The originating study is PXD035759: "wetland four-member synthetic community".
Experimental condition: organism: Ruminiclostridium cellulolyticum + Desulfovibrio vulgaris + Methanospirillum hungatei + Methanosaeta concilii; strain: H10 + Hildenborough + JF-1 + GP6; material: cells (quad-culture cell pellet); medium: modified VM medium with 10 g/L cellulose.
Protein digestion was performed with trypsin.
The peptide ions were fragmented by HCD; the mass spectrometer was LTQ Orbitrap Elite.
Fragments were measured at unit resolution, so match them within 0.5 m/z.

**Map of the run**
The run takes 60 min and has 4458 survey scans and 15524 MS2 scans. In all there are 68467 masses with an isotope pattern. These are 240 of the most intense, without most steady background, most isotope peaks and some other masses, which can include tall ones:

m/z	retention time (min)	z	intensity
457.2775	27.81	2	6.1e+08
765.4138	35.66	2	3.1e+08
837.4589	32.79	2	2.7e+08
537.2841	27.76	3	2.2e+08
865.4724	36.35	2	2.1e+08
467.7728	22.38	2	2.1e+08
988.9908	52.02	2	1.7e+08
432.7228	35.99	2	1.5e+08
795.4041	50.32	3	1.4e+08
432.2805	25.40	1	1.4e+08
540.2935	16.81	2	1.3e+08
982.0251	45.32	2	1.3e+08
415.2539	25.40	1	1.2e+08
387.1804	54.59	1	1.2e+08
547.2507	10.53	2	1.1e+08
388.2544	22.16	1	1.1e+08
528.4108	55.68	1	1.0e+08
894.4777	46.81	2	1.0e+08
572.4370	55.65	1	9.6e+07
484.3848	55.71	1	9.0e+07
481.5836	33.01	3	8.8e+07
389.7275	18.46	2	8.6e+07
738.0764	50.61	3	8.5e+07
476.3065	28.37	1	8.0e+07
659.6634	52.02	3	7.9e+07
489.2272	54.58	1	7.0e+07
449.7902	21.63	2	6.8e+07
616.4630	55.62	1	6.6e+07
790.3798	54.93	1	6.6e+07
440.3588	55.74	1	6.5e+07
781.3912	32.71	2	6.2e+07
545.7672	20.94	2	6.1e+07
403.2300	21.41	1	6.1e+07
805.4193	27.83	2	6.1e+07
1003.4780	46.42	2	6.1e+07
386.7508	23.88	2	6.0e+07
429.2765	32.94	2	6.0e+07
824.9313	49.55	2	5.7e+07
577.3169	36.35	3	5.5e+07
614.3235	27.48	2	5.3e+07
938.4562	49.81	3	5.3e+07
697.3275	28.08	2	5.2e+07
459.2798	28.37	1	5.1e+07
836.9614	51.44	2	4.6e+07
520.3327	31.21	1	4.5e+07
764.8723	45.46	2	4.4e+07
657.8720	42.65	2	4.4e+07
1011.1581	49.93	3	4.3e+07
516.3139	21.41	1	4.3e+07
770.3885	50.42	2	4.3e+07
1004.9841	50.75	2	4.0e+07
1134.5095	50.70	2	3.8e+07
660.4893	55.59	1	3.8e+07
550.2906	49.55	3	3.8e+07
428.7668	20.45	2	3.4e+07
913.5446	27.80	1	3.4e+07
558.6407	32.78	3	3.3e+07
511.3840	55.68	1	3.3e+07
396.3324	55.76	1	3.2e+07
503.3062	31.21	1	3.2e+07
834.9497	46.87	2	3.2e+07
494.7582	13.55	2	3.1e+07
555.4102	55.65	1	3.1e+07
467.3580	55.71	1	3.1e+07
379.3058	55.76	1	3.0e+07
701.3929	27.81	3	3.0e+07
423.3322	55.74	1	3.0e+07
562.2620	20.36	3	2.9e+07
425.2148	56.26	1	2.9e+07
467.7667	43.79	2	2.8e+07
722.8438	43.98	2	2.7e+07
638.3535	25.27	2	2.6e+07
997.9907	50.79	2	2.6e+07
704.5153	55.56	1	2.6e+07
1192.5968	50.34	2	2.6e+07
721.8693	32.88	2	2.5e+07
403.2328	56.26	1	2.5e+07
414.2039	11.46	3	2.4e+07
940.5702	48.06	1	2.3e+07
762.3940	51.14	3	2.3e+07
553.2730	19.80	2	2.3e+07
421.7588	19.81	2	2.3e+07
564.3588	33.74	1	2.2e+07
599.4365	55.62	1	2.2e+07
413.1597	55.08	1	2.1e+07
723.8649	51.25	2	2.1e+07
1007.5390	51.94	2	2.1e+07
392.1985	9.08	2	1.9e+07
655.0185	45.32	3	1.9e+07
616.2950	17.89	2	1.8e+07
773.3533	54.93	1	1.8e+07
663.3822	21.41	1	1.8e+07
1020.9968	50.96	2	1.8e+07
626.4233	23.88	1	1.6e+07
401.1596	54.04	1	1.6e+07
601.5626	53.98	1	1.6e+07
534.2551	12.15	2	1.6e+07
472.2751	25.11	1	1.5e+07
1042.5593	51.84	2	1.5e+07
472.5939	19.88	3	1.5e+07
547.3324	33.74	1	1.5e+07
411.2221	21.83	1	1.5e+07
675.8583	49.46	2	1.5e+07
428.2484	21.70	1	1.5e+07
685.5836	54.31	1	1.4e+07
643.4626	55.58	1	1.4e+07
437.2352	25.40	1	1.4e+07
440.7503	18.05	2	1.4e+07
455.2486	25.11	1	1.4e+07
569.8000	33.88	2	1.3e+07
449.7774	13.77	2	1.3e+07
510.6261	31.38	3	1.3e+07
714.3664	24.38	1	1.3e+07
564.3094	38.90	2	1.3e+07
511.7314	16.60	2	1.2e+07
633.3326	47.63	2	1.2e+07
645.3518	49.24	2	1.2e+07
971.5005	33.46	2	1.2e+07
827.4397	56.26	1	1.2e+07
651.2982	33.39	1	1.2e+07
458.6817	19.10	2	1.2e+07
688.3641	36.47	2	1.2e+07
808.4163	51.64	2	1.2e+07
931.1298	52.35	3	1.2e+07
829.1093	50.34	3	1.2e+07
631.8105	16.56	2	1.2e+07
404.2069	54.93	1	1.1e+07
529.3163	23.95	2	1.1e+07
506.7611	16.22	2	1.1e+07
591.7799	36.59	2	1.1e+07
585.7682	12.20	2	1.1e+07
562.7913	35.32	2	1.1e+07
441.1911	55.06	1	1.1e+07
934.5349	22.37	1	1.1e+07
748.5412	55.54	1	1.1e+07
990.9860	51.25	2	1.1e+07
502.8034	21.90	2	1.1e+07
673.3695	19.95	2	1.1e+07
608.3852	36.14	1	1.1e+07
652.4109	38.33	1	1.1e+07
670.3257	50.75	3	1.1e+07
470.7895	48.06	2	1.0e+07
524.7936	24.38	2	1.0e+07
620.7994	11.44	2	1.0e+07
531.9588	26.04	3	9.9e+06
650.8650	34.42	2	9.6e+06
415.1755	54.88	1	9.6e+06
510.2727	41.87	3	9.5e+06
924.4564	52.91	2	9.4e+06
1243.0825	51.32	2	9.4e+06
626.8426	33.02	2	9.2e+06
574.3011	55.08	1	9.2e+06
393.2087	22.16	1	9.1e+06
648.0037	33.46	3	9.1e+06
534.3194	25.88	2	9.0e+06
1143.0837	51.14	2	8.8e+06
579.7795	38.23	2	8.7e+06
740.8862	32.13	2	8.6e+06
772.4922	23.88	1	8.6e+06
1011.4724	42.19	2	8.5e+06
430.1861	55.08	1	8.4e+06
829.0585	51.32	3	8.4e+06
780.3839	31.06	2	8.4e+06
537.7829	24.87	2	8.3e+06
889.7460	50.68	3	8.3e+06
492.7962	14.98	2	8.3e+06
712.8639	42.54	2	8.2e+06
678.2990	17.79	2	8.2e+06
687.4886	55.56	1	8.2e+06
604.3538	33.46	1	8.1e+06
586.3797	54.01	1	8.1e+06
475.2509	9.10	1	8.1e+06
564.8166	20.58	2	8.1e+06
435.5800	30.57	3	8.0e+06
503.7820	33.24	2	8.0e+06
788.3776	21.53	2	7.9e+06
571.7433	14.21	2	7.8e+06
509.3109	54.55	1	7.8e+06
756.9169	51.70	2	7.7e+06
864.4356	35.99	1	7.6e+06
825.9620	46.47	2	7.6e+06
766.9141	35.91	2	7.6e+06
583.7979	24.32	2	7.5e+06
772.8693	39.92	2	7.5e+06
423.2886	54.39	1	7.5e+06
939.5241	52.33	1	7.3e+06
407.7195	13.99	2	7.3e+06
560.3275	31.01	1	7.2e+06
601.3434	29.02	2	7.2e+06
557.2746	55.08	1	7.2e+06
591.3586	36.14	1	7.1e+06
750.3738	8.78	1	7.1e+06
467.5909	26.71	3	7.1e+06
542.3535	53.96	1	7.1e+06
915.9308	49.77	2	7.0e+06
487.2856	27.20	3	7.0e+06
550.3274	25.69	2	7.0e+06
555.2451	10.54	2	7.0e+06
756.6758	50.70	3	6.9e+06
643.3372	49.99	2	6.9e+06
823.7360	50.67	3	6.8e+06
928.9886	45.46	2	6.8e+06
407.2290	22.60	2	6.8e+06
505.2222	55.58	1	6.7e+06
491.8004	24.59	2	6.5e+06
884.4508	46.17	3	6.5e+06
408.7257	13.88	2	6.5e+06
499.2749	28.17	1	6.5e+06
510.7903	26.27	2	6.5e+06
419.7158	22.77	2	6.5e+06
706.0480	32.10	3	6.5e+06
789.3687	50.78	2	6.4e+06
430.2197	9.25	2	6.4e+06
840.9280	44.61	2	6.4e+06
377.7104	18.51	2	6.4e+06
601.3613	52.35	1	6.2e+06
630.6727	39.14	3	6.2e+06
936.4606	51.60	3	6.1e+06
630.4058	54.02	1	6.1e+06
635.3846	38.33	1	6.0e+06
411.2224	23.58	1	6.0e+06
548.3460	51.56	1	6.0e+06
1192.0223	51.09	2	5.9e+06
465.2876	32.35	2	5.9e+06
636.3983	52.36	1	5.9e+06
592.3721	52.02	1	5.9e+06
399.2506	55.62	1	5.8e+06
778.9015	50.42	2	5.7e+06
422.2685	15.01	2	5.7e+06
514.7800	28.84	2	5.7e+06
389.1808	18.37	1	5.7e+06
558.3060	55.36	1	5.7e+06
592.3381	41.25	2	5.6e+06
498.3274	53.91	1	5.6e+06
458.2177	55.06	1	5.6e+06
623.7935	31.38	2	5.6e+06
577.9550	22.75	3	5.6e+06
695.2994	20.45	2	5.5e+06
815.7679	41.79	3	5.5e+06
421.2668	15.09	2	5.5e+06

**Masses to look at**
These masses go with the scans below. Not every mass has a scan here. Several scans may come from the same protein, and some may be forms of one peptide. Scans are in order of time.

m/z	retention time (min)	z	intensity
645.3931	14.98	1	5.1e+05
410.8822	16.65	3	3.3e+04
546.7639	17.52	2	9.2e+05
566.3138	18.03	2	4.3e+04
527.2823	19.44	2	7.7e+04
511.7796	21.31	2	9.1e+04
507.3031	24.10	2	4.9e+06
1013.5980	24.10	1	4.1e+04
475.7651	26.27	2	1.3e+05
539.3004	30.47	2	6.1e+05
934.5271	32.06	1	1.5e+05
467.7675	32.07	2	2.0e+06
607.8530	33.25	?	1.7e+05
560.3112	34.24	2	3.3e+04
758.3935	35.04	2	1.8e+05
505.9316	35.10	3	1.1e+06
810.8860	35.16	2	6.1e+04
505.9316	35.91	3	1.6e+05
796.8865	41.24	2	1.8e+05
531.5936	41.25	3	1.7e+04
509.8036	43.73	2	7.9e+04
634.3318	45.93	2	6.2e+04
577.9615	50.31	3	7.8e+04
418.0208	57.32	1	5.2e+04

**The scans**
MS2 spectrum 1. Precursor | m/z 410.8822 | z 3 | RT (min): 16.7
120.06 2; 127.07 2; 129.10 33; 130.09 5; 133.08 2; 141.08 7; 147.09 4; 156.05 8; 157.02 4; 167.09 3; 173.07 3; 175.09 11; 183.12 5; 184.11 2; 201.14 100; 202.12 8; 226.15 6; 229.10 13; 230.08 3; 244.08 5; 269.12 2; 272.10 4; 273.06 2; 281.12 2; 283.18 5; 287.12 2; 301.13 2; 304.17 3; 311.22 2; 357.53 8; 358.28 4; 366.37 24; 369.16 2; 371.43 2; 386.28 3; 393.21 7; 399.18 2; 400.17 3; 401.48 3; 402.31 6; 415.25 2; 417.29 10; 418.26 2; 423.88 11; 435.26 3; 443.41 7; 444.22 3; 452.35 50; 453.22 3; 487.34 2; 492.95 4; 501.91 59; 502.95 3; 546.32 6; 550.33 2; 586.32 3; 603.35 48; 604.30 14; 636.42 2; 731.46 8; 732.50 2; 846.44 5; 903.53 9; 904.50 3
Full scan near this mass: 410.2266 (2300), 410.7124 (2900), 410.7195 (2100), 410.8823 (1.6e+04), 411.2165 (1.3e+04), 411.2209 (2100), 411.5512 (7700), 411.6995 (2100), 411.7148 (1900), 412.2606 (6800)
ID: DIVGDKGEIER (99%)
Protein: DNA repair protein RecN (Ccel_1896, B8I3A1)
Peak assignments: 175.09 [y1] | 304.17 [y2] | 417.29 [y3] | 546.32 [y4] | 603.35 [y5] | 731.46 [y6] | 366.37 [y6++] | 846.44 [y7] | 423.88 [y7++] | 903.53 [y8] | 452.35 [y8++] | 501.91 [y9++] | 229.10 [b2] | 586.32 [y5-NH3] | 201.14 [a2] | 418.26 [y3 isotope] | 604.30 [y5 isotope] | 732.50 [y6 isotope] | 904.50 [y8 isotope]

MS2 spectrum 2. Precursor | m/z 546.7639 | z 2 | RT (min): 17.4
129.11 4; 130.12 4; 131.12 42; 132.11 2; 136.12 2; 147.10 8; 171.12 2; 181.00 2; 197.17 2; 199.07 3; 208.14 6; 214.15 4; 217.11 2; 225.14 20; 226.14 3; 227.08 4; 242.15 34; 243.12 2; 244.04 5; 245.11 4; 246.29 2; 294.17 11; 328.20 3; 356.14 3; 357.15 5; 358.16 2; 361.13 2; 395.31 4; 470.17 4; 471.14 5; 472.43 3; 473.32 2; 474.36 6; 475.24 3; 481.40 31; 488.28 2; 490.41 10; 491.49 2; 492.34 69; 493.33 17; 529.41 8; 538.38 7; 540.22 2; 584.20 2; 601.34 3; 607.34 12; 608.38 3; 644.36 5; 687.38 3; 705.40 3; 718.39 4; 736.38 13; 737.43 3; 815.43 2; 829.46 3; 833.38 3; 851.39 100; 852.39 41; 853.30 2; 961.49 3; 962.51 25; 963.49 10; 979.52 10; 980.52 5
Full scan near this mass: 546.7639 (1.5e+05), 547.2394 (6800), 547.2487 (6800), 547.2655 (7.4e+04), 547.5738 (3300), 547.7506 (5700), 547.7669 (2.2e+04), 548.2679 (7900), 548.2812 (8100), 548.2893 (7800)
ID: LQDEDPTFK (99%)
Protein: Elongation factor G (Ccel_2879, B8I873)
Peak assignments: 147.10 [y1] | 294.17 [y2] | 395.31 [y3] | 492.34 [y4] | 607.34 [y5] | 736.38 [y6] | 851.39 [y7] | 979.52 [y8] | 490.41 [y8++] | 242.15 [b2] | 357.15 [b3] | 601.34 [b5] | 129.11 [y1-H2O] | 474.36 [y4-H2O] | 718.39 [y6-H2O] | 833.38 [y7-H2O] | 961.49 [y8-H2O] | 962.51 [y8-NH3] | 481.40 [y8-H2O++] | 225.14 [b2-NH3] | 584.20 [b5-NH3] | 214.15 [a2] | 493.33 [y4 isotope] | 608.38 [y5 isotope] | 737.43 [y6 isotope] | 852.39 [y7 isotope] | 963.49 [y8-NH3 isotope] | 980.52 [y8 isotope]

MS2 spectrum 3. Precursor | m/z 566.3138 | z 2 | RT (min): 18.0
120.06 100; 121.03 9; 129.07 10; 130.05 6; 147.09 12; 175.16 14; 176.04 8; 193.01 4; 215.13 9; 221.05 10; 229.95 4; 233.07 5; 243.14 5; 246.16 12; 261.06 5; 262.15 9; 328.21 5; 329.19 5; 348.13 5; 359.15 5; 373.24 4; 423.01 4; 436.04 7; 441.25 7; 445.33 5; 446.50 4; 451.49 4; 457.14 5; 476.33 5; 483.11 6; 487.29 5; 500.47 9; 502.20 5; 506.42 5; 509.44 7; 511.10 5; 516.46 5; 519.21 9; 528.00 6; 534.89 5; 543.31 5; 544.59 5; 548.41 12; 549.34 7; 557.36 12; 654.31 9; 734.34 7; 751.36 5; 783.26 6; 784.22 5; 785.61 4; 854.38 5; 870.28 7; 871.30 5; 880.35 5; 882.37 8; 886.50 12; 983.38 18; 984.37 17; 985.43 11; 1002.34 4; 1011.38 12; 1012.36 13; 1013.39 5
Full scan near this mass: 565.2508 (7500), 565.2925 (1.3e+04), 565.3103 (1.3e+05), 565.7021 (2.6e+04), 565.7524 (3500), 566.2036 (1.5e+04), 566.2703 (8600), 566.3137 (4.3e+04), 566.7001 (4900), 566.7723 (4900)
ID: IFSKFKM[Oxidation]SK (50%) / none of these (50%)
Protein: TPR repeat-containing protein (Ccel_3446, B8I1U9), if the peptide is right
Peak assignments: 147.09 [y1] | 261.06 [b2] | 348.13 [b3] | 476.33 [b4] | 751.36 [b6] | 129.07 [y1-H2O] | 246.16 [y4-H2O++] | 854.38 [y7-NH3] | 243.14 [b2-H2O] | 734.34 [b6-NH3] | 880.35 [b7-H2O] | 233.07 [a2] | 557.36 [precursor-H2O++] | 120.06 [imm(F)]

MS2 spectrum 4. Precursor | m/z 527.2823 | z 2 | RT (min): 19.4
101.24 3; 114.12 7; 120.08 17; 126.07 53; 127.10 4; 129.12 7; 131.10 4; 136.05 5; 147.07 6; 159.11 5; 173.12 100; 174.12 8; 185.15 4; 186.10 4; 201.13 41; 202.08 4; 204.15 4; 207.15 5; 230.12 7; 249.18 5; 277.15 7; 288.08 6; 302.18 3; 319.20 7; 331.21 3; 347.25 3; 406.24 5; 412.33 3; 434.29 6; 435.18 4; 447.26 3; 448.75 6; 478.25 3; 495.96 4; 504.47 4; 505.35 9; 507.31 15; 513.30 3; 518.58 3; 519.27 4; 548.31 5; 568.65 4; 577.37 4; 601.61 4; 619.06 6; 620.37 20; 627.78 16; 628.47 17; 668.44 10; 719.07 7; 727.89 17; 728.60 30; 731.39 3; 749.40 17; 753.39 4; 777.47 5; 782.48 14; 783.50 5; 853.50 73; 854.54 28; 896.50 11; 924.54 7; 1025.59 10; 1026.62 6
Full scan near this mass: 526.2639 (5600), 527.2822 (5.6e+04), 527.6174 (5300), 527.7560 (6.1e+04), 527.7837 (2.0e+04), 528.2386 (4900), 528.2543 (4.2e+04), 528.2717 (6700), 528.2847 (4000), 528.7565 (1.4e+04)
ID: TVANYASSLK (99%)
Protein: Branched-chain-amino-acid aminotransferase (Ccel_1877, B8I382)
Peak assignments: 147.07 [y1] | 347.25 [y3] | 434.29 [y4] | 505.35 [y5] | 668.44 [y6] | 782.48 [y7] | 853.50 [y8] | 201.13 [b2] | 620.37 [b6] | 129.12 [y1-H2O] | 777.47 [b8-NH3] | 173.12 [a2] | 136.05 [imm(Y)] | 783.50 [y7 isotope] | 854.54 [y8 isotope]

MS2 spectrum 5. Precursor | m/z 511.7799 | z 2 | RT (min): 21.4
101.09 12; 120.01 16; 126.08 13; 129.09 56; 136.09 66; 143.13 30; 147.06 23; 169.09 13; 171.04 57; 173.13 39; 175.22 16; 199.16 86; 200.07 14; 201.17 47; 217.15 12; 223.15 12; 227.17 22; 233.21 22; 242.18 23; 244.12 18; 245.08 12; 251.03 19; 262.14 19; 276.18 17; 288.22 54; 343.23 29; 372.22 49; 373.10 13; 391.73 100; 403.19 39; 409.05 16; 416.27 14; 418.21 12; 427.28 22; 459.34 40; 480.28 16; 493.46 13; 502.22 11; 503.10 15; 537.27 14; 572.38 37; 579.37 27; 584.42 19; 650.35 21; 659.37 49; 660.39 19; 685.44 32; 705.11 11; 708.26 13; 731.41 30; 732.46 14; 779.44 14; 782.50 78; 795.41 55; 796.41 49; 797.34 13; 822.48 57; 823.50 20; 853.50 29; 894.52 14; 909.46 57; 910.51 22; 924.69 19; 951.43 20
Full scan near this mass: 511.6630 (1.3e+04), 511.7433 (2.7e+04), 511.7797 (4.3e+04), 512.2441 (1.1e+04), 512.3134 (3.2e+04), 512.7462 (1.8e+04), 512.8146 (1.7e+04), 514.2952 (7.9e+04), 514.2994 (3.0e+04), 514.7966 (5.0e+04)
ID: LSYSISPAGK (99%)
Protein: DUF4364 domain-containing protein (Ccel_1326, B8I182)
Peak assignments: 147.06 [y1] | 372.22 [y4] | 459.34 [y5] | 572.38 [y6] | 659.37 [y7] | 822.48 [y8] | 909.46 [y9] | 201.17 [b2] | 129.09 [y1-H2O] | 173.13 [a2] | 503.10 [precursor-H2O++] | 136.09 [imm(Y)] | 373.10 [y4 isotope] | 660.39 [y7 isotope] | 823.50 [y8 isotope] | 910.51 [y9 isotope]

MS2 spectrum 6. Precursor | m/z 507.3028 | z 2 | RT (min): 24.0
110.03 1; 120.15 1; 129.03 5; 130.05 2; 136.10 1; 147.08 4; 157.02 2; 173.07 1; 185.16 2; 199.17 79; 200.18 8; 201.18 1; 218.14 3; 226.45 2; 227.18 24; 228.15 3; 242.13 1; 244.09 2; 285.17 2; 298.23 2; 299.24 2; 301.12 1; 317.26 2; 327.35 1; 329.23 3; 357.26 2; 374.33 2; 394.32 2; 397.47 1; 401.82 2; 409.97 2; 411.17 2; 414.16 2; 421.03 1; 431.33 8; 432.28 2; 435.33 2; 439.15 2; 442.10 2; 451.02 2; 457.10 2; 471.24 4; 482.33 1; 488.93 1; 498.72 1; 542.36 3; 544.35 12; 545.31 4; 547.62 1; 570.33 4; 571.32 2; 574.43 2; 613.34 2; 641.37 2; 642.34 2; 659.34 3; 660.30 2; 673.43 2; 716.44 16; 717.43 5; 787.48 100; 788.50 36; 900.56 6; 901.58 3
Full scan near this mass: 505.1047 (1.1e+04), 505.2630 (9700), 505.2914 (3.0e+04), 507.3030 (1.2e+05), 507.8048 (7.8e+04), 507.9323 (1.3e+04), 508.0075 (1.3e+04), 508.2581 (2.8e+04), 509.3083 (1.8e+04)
ID: LIAGDIGGVAK (99%)
Protein: Elongation factor G (Ccel_2879, B8I873)
Peak assignments: 147.08 [y1] | 218.14 [y2] | 374.33 [y4] | 431.33 [y5] | 544.35 [y6] | 659.34 [y7] | 716.44 [y8] | 787.48 [y9] | 900.56 [y10] | 227.18 [b2] | 298.23 [b3] | 129.03 [y1-H2O] | 414.16 [y5-NH3] | 641.37 [y7-H2O] | 199.17 [a2] | 432.28 [y5 isotope] | 545.31 [y6 isotope] | 717.43 [y8 isotope] | 788.50 [y9 isotope] | 901.58 [y10 isotope]

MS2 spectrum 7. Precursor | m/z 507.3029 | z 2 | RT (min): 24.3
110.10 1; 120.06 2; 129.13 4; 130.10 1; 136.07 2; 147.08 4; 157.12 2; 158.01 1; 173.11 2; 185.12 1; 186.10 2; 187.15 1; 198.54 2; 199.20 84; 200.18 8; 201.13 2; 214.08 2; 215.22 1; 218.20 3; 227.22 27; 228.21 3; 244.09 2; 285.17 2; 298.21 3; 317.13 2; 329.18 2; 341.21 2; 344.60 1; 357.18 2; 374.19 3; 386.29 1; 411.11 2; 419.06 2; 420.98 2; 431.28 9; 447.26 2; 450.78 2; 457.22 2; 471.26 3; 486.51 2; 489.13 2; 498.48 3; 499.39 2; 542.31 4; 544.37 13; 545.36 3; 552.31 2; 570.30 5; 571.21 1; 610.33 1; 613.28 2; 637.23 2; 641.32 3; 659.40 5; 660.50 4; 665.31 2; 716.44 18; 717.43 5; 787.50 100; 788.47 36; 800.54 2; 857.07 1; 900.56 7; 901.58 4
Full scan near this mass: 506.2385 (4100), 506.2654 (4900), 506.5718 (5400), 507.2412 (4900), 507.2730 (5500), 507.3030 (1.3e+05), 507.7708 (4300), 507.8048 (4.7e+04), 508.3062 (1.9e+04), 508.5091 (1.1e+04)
The same precursor as scan 6 and at about the same time. The peaks in common include that scan's y2, y4, y5, y6, y7, y8, y9 and y10.
ID: LIAGDIGGVAK (99%)
Protein: Elongation factor G (Ccel_2879, B8I873)
Peak assignments: 147.08 [y1] | 218.20 [y2] | 317.13 [y3] | 374.19 [y4] | 431.28 [y5] | 544.37 [y6] | 659.40 [y7] | 716.44 [y8] | 787.50 [y9] | 900.56 [y10] | 450.78 [y10++] | 227.22 [b2] | 298.21 [b3] | 129.13 [y1-H2O] | 641.32 [y7-H2O] | 199.20 [a2] | 498.48 [precursor-H2O++] | 545.36 [y6 isotope] | 717.43 [y8 isotope] | 788.47 [y9 isotope] | 901.58 [y10 isotope]

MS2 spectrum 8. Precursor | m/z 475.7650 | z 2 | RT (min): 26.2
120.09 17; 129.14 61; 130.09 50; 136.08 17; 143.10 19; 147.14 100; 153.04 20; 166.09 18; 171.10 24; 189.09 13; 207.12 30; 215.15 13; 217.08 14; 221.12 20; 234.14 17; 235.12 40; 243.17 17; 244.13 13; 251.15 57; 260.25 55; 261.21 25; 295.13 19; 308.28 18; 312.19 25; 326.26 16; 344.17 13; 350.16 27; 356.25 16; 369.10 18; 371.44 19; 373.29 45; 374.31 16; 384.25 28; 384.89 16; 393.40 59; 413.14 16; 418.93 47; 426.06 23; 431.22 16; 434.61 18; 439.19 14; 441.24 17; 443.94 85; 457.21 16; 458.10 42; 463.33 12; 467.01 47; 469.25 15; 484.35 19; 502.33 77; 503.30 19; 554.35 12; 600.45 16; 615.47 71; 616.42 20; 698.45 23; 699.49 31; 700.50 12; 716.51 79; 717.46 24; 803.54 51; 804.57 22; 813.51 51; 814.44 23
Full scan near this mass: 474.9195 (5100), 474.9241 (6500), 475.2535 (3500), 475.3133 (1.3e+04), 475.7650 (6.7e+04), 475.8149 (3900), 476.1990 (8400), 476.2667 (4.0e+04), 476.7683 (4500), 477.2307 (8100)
ID: M[Oxidation]STIELLK (99%)
Protein: Branched-chain-amino-acid aminotransferase (Ccel_1877, B8I382)
Peak assignments: 147.14 [y1] | 260.25 [y2] | 373.29 [y3] | 502.33 [y4] | 615.47 [y5] | 716.51 [y6] | 803.54 [y7] | 235.12 [b2] | 129.14 [y1-H2O] | 484.35 [y4-H2O] | 698.45 [y6-H2O] | 217.08 [b2-H2O] | 431.22 [b4-H2O] | 120.09 [a1] | 207.12 [a2] | 308.28 [y5++ or a3] | 467.01 [precursor-H2O++] | 374.31 [y3 isotope] | 503.30 [y4 isotope] | 616.42 [y5 isotope] | 717.46 [y6 isotope] | 804.57 [y7 isotope]

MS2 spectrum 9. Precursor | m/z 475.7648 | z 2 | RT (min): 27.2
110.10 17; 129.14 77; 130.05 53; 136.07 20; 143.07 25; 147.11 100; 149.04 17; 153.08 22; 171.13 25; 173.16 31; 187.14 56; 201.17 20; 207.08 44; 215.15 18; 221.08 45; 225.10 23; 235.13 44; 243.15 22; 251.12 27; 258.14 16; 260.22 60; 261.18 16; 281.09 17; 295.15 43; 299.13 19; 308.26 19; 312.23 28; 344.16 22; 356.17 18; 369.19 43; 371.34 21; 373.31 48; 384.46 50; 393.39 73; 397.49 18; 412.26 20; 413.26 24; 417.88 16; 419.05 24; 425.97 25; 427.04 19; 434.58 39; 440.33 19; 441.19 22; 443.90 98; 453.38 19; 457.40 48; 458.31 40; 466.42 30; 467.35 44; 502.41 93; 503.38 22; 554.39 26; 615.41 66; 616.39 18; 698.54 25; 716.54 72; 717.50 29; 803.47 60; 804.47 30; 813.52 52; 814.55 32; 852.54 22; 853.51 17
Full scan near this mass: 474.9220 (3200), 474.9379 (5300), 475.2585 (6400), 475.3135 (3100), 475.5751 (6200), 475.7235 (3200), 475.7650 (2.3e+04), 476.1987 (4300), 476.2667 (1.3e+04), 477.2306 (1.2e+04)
The same precursor as scan 8. The peaks in common include that scan's b2, y1, y2, y3, y4, y5, y6 and y7.
ID: M[Oxidation]STIELLK (99%)
Protein: Branched-chain-amino-acid aminotransferase (Ccel_1877, B8I382)
Peak assignments: 147.11 [y1] | 260.22 [y2] | 373.31 [y3] | 502.41 [y4] | 615.41 [y5] | 716.54 [y6] | 803.47 [y7] | 235.13 [b2] | 129.14 [y1-H2O] | 243.15 [y2-NH3] | 207.08 [a2] | 308.26 [y5++ or a3] | 503.38 [y4 isotope] | 616.39 [y5 isotope] | 717.50 [y6 isotope]

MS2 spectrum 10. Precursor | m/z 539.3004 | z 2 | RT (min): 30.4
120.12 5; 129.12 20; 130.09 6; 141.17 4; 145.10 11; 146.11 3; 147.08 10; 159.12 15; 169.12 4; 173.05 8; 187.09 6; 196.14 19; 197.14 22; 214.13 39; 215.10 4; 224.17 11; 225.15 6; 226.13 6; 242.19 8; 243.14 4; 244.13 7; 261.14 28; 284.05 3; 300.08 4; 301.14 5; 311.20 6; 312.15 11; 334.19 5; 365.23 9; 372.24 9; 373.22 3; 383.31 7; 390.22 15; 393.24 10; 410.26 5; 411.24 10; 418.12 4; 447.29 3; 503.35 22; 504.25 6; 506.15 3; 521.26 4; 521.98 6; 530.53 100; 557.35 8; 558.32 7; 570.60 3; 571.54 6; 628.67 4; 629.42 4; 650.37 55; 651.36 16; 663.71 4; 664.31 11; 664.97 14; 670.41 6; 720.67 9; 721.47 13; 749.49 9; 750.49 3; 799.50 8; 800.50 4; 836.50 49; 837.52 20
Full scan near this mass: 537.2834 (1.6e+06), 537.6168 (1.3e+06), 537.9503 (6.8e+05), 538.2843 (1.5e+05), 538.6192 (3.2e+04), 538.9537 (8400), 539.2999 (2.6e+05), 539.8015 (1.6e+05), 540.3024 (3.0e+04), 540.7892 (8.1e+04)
ID: QISVFLENK (99%)
Protein: Amino acid-binding ACT domain protein (Ccel_0670, B8I7C6)
Peak assignments: 147.08 [y1] | 261.14 [y2] | 390.22 [y3] | 503.35 [y4] | 650.37 [y5] | 749.49 [y6] | 836.50 [y7] | 242.19 [b2] | 129.12 [y1-H2O] | 244.13 [y2-NH3] | 372.24 [y3-H2O] | 224.17 [b2-H2O] | 311.20 [b3-H2O] | 312.15 [b3-NH3] | 410.26 [b4-H2O] | 411.24 [b4-NH3] | 557.35 [b5-H2O] | 670.41 [b6-H2O] | 799.50 [b7-H2O] | 214.13 [a2] | 301.14 [a3] | 530.53 [precursor-H2O++] | 120.12 [imm(F)] | 504.25 [y4 isotope] | 651.36 [y5 isotope] | 750.49 [y6 isotope] | 837.52 [y7 isotope]

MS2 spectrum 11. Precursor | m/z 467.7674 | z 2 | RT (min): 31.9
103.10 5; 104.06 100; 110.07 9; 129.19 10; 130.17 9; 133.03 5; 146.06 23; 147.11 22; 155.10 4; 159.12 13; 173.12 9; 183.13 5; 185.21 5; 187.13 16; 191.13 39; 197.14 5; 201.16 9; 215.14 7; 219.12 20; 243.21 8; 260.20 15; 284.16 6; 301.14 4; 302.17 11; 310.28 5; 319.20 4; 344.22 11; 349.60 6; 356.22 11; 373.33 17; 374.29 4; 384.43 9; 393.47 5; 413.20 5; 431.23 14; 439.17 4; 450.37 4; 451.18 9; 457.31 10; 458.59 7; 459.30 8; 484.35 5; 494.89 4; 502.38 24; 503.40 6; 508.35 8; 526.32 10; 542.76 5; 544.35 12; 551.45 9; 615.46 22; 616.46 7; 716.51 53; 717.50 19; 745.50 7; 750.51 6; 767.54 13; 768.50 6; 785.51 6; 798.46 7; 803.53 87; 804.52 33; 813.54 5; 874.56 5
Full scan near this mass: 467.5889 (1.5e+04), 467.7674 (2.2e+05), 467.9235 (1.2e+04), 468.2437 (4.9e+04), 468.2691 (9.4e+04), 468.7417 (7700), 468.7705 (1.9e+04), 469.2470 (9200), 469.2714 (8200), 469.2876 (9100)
Against scan 9, this peptide measures about 15.99 Da lighter. The peaks in common include that scan's y1, y2, y3, y4, y5, y6 and y7. Shifted by that mass: scan 9's b2 to 219.12.
ID: MSTIELLK (99%)
Protein: Branched-chain-amino-acid aminotransferase (Ccel_1877, B8I382)
Peak assignments: 147.11 [y1] | 260.20 [y2] | 373.33 [y3] | 502.38 [y4] | 615.46 [y5] | 716.51 [y6] | 803.53 [y7] | 219.12 [b2] | 129.19 [y1-H2O] | 243.21 [y2-NH3] | 356.22 [y3-NH3] | 484.35 [y4-H2O] | 785.51 [y7-H2O] | 201.16 [b2-H2O] | 302.17 [b3-H2O] | 544.35 [b5-H2O] | 191.13 [a2] | 374.29 [y3 isotope] | 503.40 [y4 isotope] | 616.46 [y5 isotope] | 717.50 [y6 isotope] | 804.52 [y7 isotope]

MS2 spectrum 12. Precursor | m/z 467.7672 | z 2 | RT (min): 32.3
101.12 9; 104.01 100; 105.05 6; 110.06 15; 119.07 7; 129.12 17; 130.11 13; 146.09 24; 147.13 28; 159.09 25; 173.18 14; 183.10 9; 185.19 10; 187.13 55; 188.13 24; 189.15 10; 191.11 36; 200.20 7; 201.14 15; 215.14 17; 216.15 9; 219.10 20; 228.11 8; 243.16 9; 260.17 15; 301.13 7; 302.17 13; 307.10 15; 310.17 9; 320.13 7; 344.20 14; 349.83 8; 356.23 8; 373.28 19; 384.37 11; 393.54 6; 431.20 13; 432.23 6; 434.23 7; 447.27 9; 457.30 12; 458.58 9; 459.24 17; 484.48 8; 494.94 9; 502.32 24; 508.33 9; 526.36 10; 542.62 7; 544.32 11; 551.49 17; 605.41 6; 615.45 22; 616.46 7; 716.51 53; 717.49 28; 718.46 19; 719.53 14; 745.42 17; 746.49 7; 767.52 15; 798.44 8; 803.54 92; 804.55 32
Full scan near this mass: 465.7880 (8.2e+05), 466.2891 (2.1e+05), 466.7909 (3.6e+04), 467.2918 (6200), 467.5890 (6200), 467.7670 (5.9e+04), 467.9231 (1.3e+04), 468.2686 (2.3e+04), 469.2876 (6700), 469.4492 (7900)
Same precursor as scan 11 and at about the same time. Shared peaks include that scan's b2, y1, y2, y3, y4, y5, y6 and y7.
ID: MSTIELLK (99%)
Protein: Branched-chain-amino-acid aminotransferase (Ccel_1877, B8I382)
Peak assignments: 147.13 [y1] | 260.17 [y2] | 373.28 [y3] | 502.32 [y4] | 615.45 [y5] | 716.51 [y6] | 803.54 [y7] | 219.10 [b2] | 320.13 [b3] | 129.12 [y1-H2O] | 356.23 [y3-NH3] | 484.48 [y4-H2O] | 201.14 [b2-H2O] | 302.17 [b3-H2O] | 544.32 [b5-H2O] | 191.11 [a2] | 616.46 [y5 isotope] | 717.49 [y6 isotope] | 804.55 [y7 isotope]

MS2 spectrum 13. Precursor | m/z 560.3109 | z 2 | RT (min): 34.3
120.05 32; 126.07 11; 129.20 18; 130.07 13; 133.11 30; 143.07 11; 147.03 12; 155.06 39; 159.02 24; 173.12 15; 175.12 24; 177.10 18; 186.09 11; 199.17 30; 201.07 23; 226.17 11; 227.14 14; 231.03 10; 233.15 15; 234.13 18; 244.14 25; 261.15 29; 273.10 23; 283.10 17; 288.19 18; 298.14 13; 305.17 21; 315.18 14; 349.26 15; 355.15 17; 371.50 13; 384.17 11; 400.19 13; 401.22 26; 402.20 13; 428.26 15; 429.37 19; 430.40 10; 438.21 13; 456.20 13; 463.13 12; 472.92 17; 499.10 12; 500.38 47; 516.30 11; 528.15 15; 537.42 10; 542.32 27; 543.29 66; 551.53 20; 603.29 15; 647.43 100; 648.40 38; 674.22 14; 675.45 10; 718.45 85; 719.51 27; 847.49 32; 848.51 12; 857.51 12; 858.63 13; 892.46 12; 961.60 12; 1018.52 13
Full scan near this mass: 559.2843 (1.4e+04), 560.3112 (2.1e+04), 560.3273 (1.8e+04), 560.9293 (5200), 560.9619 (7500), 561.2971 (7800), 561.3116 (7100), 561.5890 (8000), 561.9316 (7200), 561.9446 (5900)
ID: TGNEAFVILR (99%)
Protein: Amino acid-binding ACT domain protein (Ccel_0670, B8I7C6)
Peak assignments: 175.12 [y1] | 288.19 [y2] | 401.22 [y3] | 500.38 [y4] | 647.43 [y5] | 718.45 [y6] | 847.49 [y7] | 961.60 [y8] | 1018.52 [y9] | 159.02 [b2] | 273.10 [b3] | 402.20 [b4] | 384.17 [b4-H2O] | 456.20 [b5-NH3] | 603.29 [b6-NH3] | 551.53 [precursor-H2O++] | 120.05 [imm(F)] | 648.40 [y5 isotope] | 719.51 [y6 isotope] | 848.51 [y7 isotope]

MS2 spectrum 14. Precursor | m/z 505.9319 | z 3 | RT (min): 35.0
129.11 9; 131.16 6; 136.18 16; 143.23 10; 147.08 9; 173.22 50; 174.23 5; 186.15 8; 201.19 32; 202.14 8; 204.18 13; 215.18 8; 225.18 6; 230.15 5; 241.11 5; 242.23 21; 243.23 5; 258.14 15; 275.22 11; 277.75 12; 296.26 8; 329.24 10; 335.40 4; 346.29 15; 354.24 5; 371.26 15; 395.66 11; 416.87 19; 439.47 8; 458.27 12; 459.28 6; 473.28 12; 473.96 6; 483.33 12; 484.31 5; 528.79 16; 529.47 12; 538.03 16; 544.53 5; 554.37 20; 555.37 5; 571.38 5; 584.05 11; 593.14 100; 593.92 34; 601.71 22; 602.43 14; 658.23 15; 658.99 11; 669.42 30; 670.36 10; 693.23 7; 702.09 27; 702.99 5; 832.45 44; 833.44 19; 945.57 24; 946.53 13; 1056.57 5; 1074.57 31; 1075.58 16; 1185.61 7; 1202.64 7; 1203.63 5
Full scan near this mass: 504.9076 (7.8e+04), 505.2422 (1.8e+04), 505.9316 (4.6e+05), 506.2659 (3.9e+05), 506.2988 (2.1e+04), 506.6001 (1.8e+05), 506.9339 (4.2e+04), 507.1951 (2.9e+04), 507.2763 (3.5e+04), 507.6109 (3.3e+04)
ID: ISIQELYDAHAAGK (99%)
Protein: Branched-chain-amino-acid aminotransferase (Ccel_1877, B8I382)
Peak assignments: 147.08 [y1] | 204.18 [y2] | 275.22 [y3] | 346.29 [y4] | 483.33 [y5] | 242.23 [y5++] | 554.37 [y6] | 277.75 [y6++] | 669.42 [y7] | 335.40 [y7++] | 832.45 [y8] | 416.87 [y8++] | 945.57 [y9] | 1074.57 [y10] | 538.03 [y10++] | 1202.64 [y11] | 601.71 [y11++] | 658.23 [y12++] | 439.47 [y12+++] | 702.09 [y13++] | 201.19 [b2] | 571.38 [b5] | 186.15 [y2-H2O] | 258.14 [y3-NH3] | 329.24 [y4-NH3] | 1056.57 [y10-H2O] | 528.79 [y10-H2O++] | 1185.61 [y11-NH3] | 296.26 [b3-H2O] | 173.22 [a2] | 129.11 [y1-H2O or y3-H2O++] | 136.18 [imm(Y)] | 484.31 [y5 isotope] | 555.37 [y6 isotope] | 670.36 [y7 isotope] | 833.44 [y8 isotope] | 946.53 [y9 isotope] | 1075.58 [y10 isotope] | 1203.63 [y11 isotope]

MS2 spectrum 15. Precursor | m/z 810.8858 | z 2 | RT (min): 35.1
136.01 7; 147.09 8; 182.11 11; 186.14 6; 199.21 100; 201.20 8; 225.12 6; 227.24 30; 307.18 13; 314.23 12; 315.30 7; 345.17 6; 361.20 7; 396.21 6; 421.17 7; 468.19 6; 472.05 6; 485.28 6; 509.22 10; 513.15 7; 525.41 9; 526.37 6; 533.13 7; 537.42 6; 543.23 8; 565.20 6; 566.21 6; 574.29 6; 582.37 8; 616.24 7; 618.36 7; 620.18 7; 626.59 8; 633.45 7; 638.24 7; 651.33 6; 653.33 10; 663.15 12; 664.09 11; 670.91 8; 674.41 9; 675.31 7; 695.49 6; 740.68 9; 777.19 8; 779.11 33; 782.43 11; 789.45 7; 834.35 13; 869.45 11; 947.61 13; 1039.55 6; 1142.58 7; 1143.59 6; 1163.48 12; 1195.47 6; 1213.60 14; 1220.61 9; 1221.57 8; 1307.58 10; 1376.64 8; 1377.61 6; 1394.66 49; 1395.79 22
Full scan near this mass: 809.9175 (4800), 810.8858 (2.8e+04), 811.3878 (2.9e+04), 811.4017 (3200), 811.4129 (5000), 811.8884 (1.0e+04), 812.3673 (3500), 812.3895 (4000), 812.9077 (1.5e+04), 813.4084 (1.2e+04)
ID: unknown

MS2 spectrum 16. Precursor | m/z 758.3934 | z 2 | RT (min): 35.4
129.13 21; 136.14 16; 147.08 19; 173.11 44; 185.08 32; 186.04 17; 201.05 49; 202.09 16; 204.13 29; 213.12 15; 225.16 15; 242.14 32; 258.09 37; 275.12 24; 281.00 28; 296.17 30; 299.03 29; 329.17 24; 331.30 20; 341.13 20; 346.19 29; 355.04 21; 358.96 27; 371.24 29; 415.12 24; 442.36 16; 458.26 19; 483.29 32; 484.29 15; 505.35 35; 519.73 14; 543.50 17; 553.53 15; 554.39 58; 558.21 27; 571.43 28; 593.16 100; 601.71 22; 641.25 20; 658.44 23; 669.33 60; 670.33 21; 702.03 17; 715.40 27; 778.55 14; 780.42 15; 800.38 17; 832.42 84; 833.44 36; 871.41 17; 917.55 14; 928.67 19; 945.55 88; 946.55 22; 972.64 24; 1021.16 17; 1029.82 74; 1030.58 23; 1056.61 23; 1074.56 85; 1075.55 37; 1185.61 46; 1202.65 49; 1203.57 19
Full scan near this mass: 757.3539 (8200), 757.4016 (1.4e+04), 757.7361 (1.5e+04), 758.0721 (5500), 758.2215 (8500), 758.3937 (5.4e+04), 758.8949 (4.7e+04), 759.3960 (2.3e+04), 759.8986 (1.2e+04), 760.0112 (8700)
The same neutral mass as scan 14, in a different charge state and at about the same time. Recurring here: that scan's y6, y7, y8, y9, y10, y11, y12++ and y13++.
ID: ISIQELYDAHAAGK (99%)
Protein: Branched-chain-amino-acid aminotransferase (Ccel_1877, B8I382)
Peak assignments: 147.08 [y1] | 204.13 [y2] | 275.12 [y3] | 346.19 [y4] | 483.29 [y5] | 554.39 [y6] | 669.33 [y7] | 832.42 [y8] | 945.55 [y9] | 1074.56 [y10] | 1202.65 [y11] | 658.44 [y12++] | 702.03 [y13++] | 201.05 [b2] | 442.36 [b4] | 571.43 [b5] | 129.13 [y1-H2O] | 329.17 [y4-NH3] | 1185.61 [y11-NH3] | 296.17 [b3-H2O] | 173.11 [a2] | 136.14 [imm(Y)] | 670.33 [y7 isotope] | 833.44 [y8 isotope] | 946.55 [y9 isotope] | 1075.55 [y10 isotope] | 1203.57 [y11 isotope]

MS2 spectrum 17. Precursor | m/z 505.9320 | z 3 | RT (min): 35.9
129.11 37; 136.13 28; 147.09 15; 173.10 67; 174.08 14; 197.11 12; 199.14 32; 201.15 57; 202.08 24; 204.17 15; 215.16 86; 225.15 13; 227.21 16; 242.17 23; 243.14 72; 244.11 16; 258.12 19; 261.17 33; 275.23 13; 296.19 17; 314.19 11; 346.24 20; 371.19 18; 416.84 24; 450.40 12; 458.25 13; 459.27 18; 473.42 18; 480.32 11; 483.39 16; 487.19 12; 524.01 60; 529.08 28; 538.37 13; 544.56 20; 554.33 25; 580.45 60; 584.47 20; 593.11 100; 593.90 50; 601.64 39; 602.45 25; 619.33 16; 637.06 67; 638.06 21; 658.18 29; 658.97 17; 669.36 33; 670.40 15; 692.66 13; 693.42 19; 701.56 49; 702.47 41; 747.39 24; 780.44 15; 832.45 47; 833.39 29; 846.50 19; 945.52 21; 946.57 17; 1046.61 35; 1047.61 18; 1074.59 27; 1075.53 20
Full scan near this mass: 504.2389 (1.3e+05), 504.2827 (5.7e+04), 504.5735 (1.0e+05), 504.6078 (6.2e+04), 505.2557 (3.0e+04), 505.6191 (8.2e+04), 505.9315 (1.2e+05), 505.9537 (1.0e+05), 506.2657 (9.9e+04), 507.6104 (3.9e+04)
Same precursor as scan 14. Recurring here: scan 14's y5++, y6, y7, y8, y8++, y9, y10 and y11++.
ID: ISIQELYDAHAAGK (99%)
Protein: Branched-chain-amino-acid aminotransferase (Ccel_1877, B8I382)
Peak assignments: 147.09 [y1] | 204.17 [y2] | 275.23 [y3] | 346.24 [y4] | 483.39 [y5] | 242.17 [y5++] | 554.33 [y6] | 669.36 [y7] | 832.45 [y8] | 416.84 [y8++] | 945.52 [y9] | 473.42 [y9++] | 1074.59 [y10] | 601.64 [y11++] | 201.15 [b2] | 314.19 [b3] | 129.11 [y1-H2O] | 296.19 [b3-H2O] | 173.10 [a2] | 136.13 [imm(Y)] | 670.40 [y7 isotope] | 833.39 [y8 isotope] | 1075.53 [y10 isotope]

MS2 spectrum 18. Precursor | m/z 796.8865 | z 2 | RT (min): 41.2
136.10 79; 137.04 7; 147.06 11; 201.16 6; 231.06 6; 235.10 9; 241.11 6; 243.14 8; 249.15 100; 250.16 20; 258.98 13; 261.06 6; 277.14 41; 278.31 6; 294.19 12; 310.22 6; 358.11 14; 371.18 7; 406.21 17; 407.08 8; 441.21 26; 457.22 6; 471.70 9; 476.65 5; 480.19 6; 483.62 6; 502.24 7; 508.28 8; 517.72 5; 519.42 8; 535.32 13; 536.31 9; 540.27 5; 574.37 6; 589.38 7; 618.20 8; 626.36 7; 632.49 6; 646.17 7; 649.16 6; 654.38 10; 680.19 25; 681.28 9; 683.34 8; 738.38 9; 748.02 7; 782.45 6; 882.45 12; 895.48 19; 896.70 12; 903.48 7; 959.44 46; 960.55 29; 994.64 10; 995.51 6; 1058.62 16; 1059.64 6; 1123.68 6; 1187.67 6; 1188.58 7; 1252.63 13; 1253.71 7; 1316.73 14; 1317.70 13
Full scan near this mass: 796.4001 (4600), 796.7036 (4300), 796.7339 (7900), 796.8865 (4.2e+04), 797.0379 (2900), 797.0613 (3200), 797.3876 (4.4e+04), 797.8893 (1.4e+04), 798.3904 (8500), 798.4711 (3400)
ID: YIEEVGTM[Oxidation]NVFFK (99%)
Protein: Branched-chain-amino-acid aminotransferase (Ccel_1877, B8I382)
Peak assignments: 147.06 [y1] | 294.19 [y2] | 441.21 [y3] | 540.27 [y4] | 654.38 [y5] | 959.44 [y8] | 480.19 [y8++] | 1058.62 [y9] | 1187.67 [y10] | 1316.73 [y11] | 277.14 [b2] | 406.21 [b3] | 535.32 [b4] | 249.15 [a2] | 960.55 [y8 isotope] | 1059.64 [y9 isotope] | 1317.70 [y11 isotope]

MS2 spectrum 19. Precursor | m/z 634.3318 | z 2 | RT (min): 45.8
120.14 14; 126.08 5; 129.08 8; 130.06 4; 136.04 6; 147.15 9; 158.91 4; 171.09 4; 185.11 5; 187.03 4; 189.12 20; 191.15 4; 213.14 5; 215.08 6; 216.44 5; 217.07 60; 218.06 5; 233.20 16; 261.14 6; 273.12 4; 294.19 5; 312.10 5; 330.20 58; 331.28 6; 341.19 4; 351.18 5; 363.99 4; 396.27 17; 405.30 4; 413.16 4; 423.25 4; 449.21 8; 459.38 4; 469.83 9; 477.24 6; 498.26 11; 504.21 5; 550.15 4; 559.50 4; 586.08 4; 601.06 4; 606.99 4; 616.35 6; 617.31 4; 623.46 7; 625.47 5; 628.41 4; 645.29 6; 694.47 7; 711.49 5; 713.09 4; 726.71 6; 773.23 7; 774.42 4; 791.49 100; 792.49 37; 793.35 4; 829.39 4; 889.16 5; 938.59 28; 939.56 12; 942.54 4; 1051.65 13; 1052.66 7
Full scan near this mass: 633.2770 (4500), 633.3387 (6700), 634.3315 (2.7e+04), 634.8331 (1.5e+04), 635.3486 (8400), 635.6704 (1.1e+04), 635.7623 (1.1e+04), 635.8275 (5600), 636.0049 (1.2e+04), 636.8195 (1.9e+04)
ID: SELFPASIEFK (99%)
Protein: Diacylglycerol kinase catalytic region (Ccel_3476, B8I2A1)
Peak assignments: 147.15 [y1] | 294.19 [y2] | 423.25 [y3] | 623.46 [y5] | 694.47 [y6] | 791.49 [y7] | 396.27 [y7++] | 938.59 [y8] | 469.83 [y8++] | 1051.65 [y9] | 217.07 [b2] | 330.20 [b3] | 477.24 [b4] | 645.29 [b6] | 129.08 [y1-H2O] | 405.30 [y3-H2O] | 459.38 [b4-H2O] | 189.12 [a2] | 449.21 [a4] | 120.14 [imm(F)] | 792.49 [y7 isotope] | 939.56 [y8 isotope] | 1052.66 [y9 isotope]

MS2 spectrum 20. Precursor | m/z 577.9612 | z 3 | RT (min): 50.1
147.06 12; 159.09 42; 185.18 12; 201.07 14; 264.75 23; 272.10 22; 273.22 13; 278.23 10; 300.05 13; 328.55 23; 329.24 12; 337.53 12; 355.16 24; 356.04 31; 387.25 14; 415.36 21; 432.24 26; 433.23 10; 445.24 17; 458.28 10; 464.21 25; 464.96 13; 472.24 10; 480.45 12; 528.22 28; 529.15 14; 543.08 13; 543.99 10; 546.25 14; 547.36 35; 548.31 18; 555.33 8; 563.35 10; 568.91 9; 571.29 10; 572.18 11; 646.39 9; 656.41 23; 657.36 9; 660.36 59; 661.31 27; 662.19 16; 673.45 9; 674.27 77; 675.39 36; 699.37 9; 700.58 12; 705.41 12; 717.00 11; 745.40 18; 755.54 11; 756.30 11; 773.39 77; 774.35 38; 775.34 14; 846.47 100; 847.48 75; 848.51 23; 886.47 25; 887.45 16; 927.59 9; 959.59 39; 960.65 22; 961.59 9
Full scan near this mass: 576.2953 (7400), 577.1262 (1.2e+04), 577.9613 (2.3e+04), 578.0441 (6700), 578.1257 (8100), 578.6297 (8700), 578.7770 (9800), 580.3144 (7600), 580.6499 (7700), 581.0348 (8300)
ID: HSGYTQVLWLDGVEK (99%)
Protein: Branched-chain-amino-acid aminotransferase (Ccel_1877, B8I382)
Peak assignments: 147.06 [y1] | 432.24 [y4] | 547.36 [y5] | 660.36 [y6] | 846.47 [y7] | 959.59 [y8] | 480.45 [y8++] | 445.24 [b4] | 546.25 [b5] | 674.27 [b6] | 773.39 [b7] | 387.25 [b7++] | 886.47 [b8] | 572.18 [precursor-H2O+++] | 159.09 [imm(W)] | 433.23 [y4 isotope] | 661.31 [y6 isotope] | 675.39 [b6 isotope] | 774.35 [b7 isotope] | 887.45 [b8 isotope] | 960.65 [y8 isotope]

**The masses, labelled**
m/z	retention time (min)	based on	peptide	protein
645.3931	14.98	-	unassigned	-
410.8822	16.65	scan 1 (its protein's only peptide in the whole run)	DIVGDKGEIER	DNA repair protein RecN (B8I3A1) (rests on one peptide)
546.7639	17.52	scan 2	LQDEDPTFK	Elongation factor G (B8I873)
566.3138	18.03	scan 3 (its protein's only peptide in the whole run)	IFSKFKM[Oxidation]SK (uncertain)	TPR repeat-containing protein (B8I1U9), if the peptide is right (rests on one peptide)
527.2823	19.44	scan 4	TVANYASSLK	Branched-chain-amino-acid aminotransferase (B8I382)
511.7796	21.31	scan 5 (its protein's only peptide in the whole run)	LSYSISPAGK	DUF4364 domain-containing protein (B8I182) (rests on one peptide)
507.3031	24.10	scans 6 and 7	LIAGDIGGVAK	Elongation factor G (B8I873)
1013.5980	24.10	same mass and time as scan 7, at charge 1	LIAGDIGGVAK	Elongation factor G (B8I873)
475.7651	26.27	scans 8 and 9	M[Oxidation]STIELLK	Branched-chain-amino-acid aminotransferase (B8I382)
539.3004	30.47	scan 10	QISVFLENK	Amino acid-binding ACT domain protein (B8I7C6)
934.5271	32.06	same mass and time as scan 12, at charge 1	MSTIELLK	Branched-chain-amino-acid aminotransferase (B8I382)
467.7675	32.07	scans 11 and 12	MSTIELLK	Branched-chain-amino-acid aminotransferase (B8I382)
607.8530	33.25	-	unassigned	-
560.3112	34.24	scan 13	TGNEAFVILR	Amino acid-binding ACT domain protein (B8I7C6)
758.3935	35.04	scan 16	ISIQELYDAHAAGK	Branched-chain-amino-acid aminotransferase (B8I382)
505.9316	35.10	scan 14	ISIQELYDAHAAGK	Branched-chain-amino-acid aminotransferase (B8I382)
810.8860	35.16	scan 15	unassigned	-
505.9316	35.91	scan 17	ISIQELYDAHAAGK	Branched-chain-amino-acid aminotransferase (B8I382)
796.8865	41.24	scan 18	YIEEVGTM[Oxidation]NVFFK	Branched-chain-amino-acid aminotransferase (B8I382)
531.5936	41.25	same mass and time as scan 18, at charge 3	YIEEVGTM[Oxidation]NVFFK	Branched-chain-amino-acid aminotransferase (B8I382)
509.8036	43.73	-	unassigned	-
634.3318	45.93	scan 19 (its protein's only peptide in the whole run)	SELFPASIEFK	Diacylglycerol kinase catalytic region (B8I2A1) (rests on one peptide)
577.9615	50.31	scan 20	HSGYTQVLWLDGVEK	Branched-chain-amino-acid aminotransferase (B8I382)
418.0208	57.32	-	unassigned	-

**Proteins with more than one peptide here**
- Scans 2, 6 and 7: 2 peptides of Elongation factor G (Ccel_2879, B8I873). These scans cover residues 363-373 and 424-432 of its 694 residues.
- Scans 4, 8, 9, 11, 12, 14, 16, 17, 18 and 20: 5 peptides of Branched-chain-amino-acid aminotransferase (Ccel_1877, B8I382). These scans cover residues 197-206, 213-227, 229-241, 262-269 and 280-293 of its 356 residues.
- Scans 10 and 13: 2 peptides of Amino acid-binding ACT domain protein (Ccel_0670, B8I7C6). These scans cover residues 5-13 and 107-116 of its 143 residues.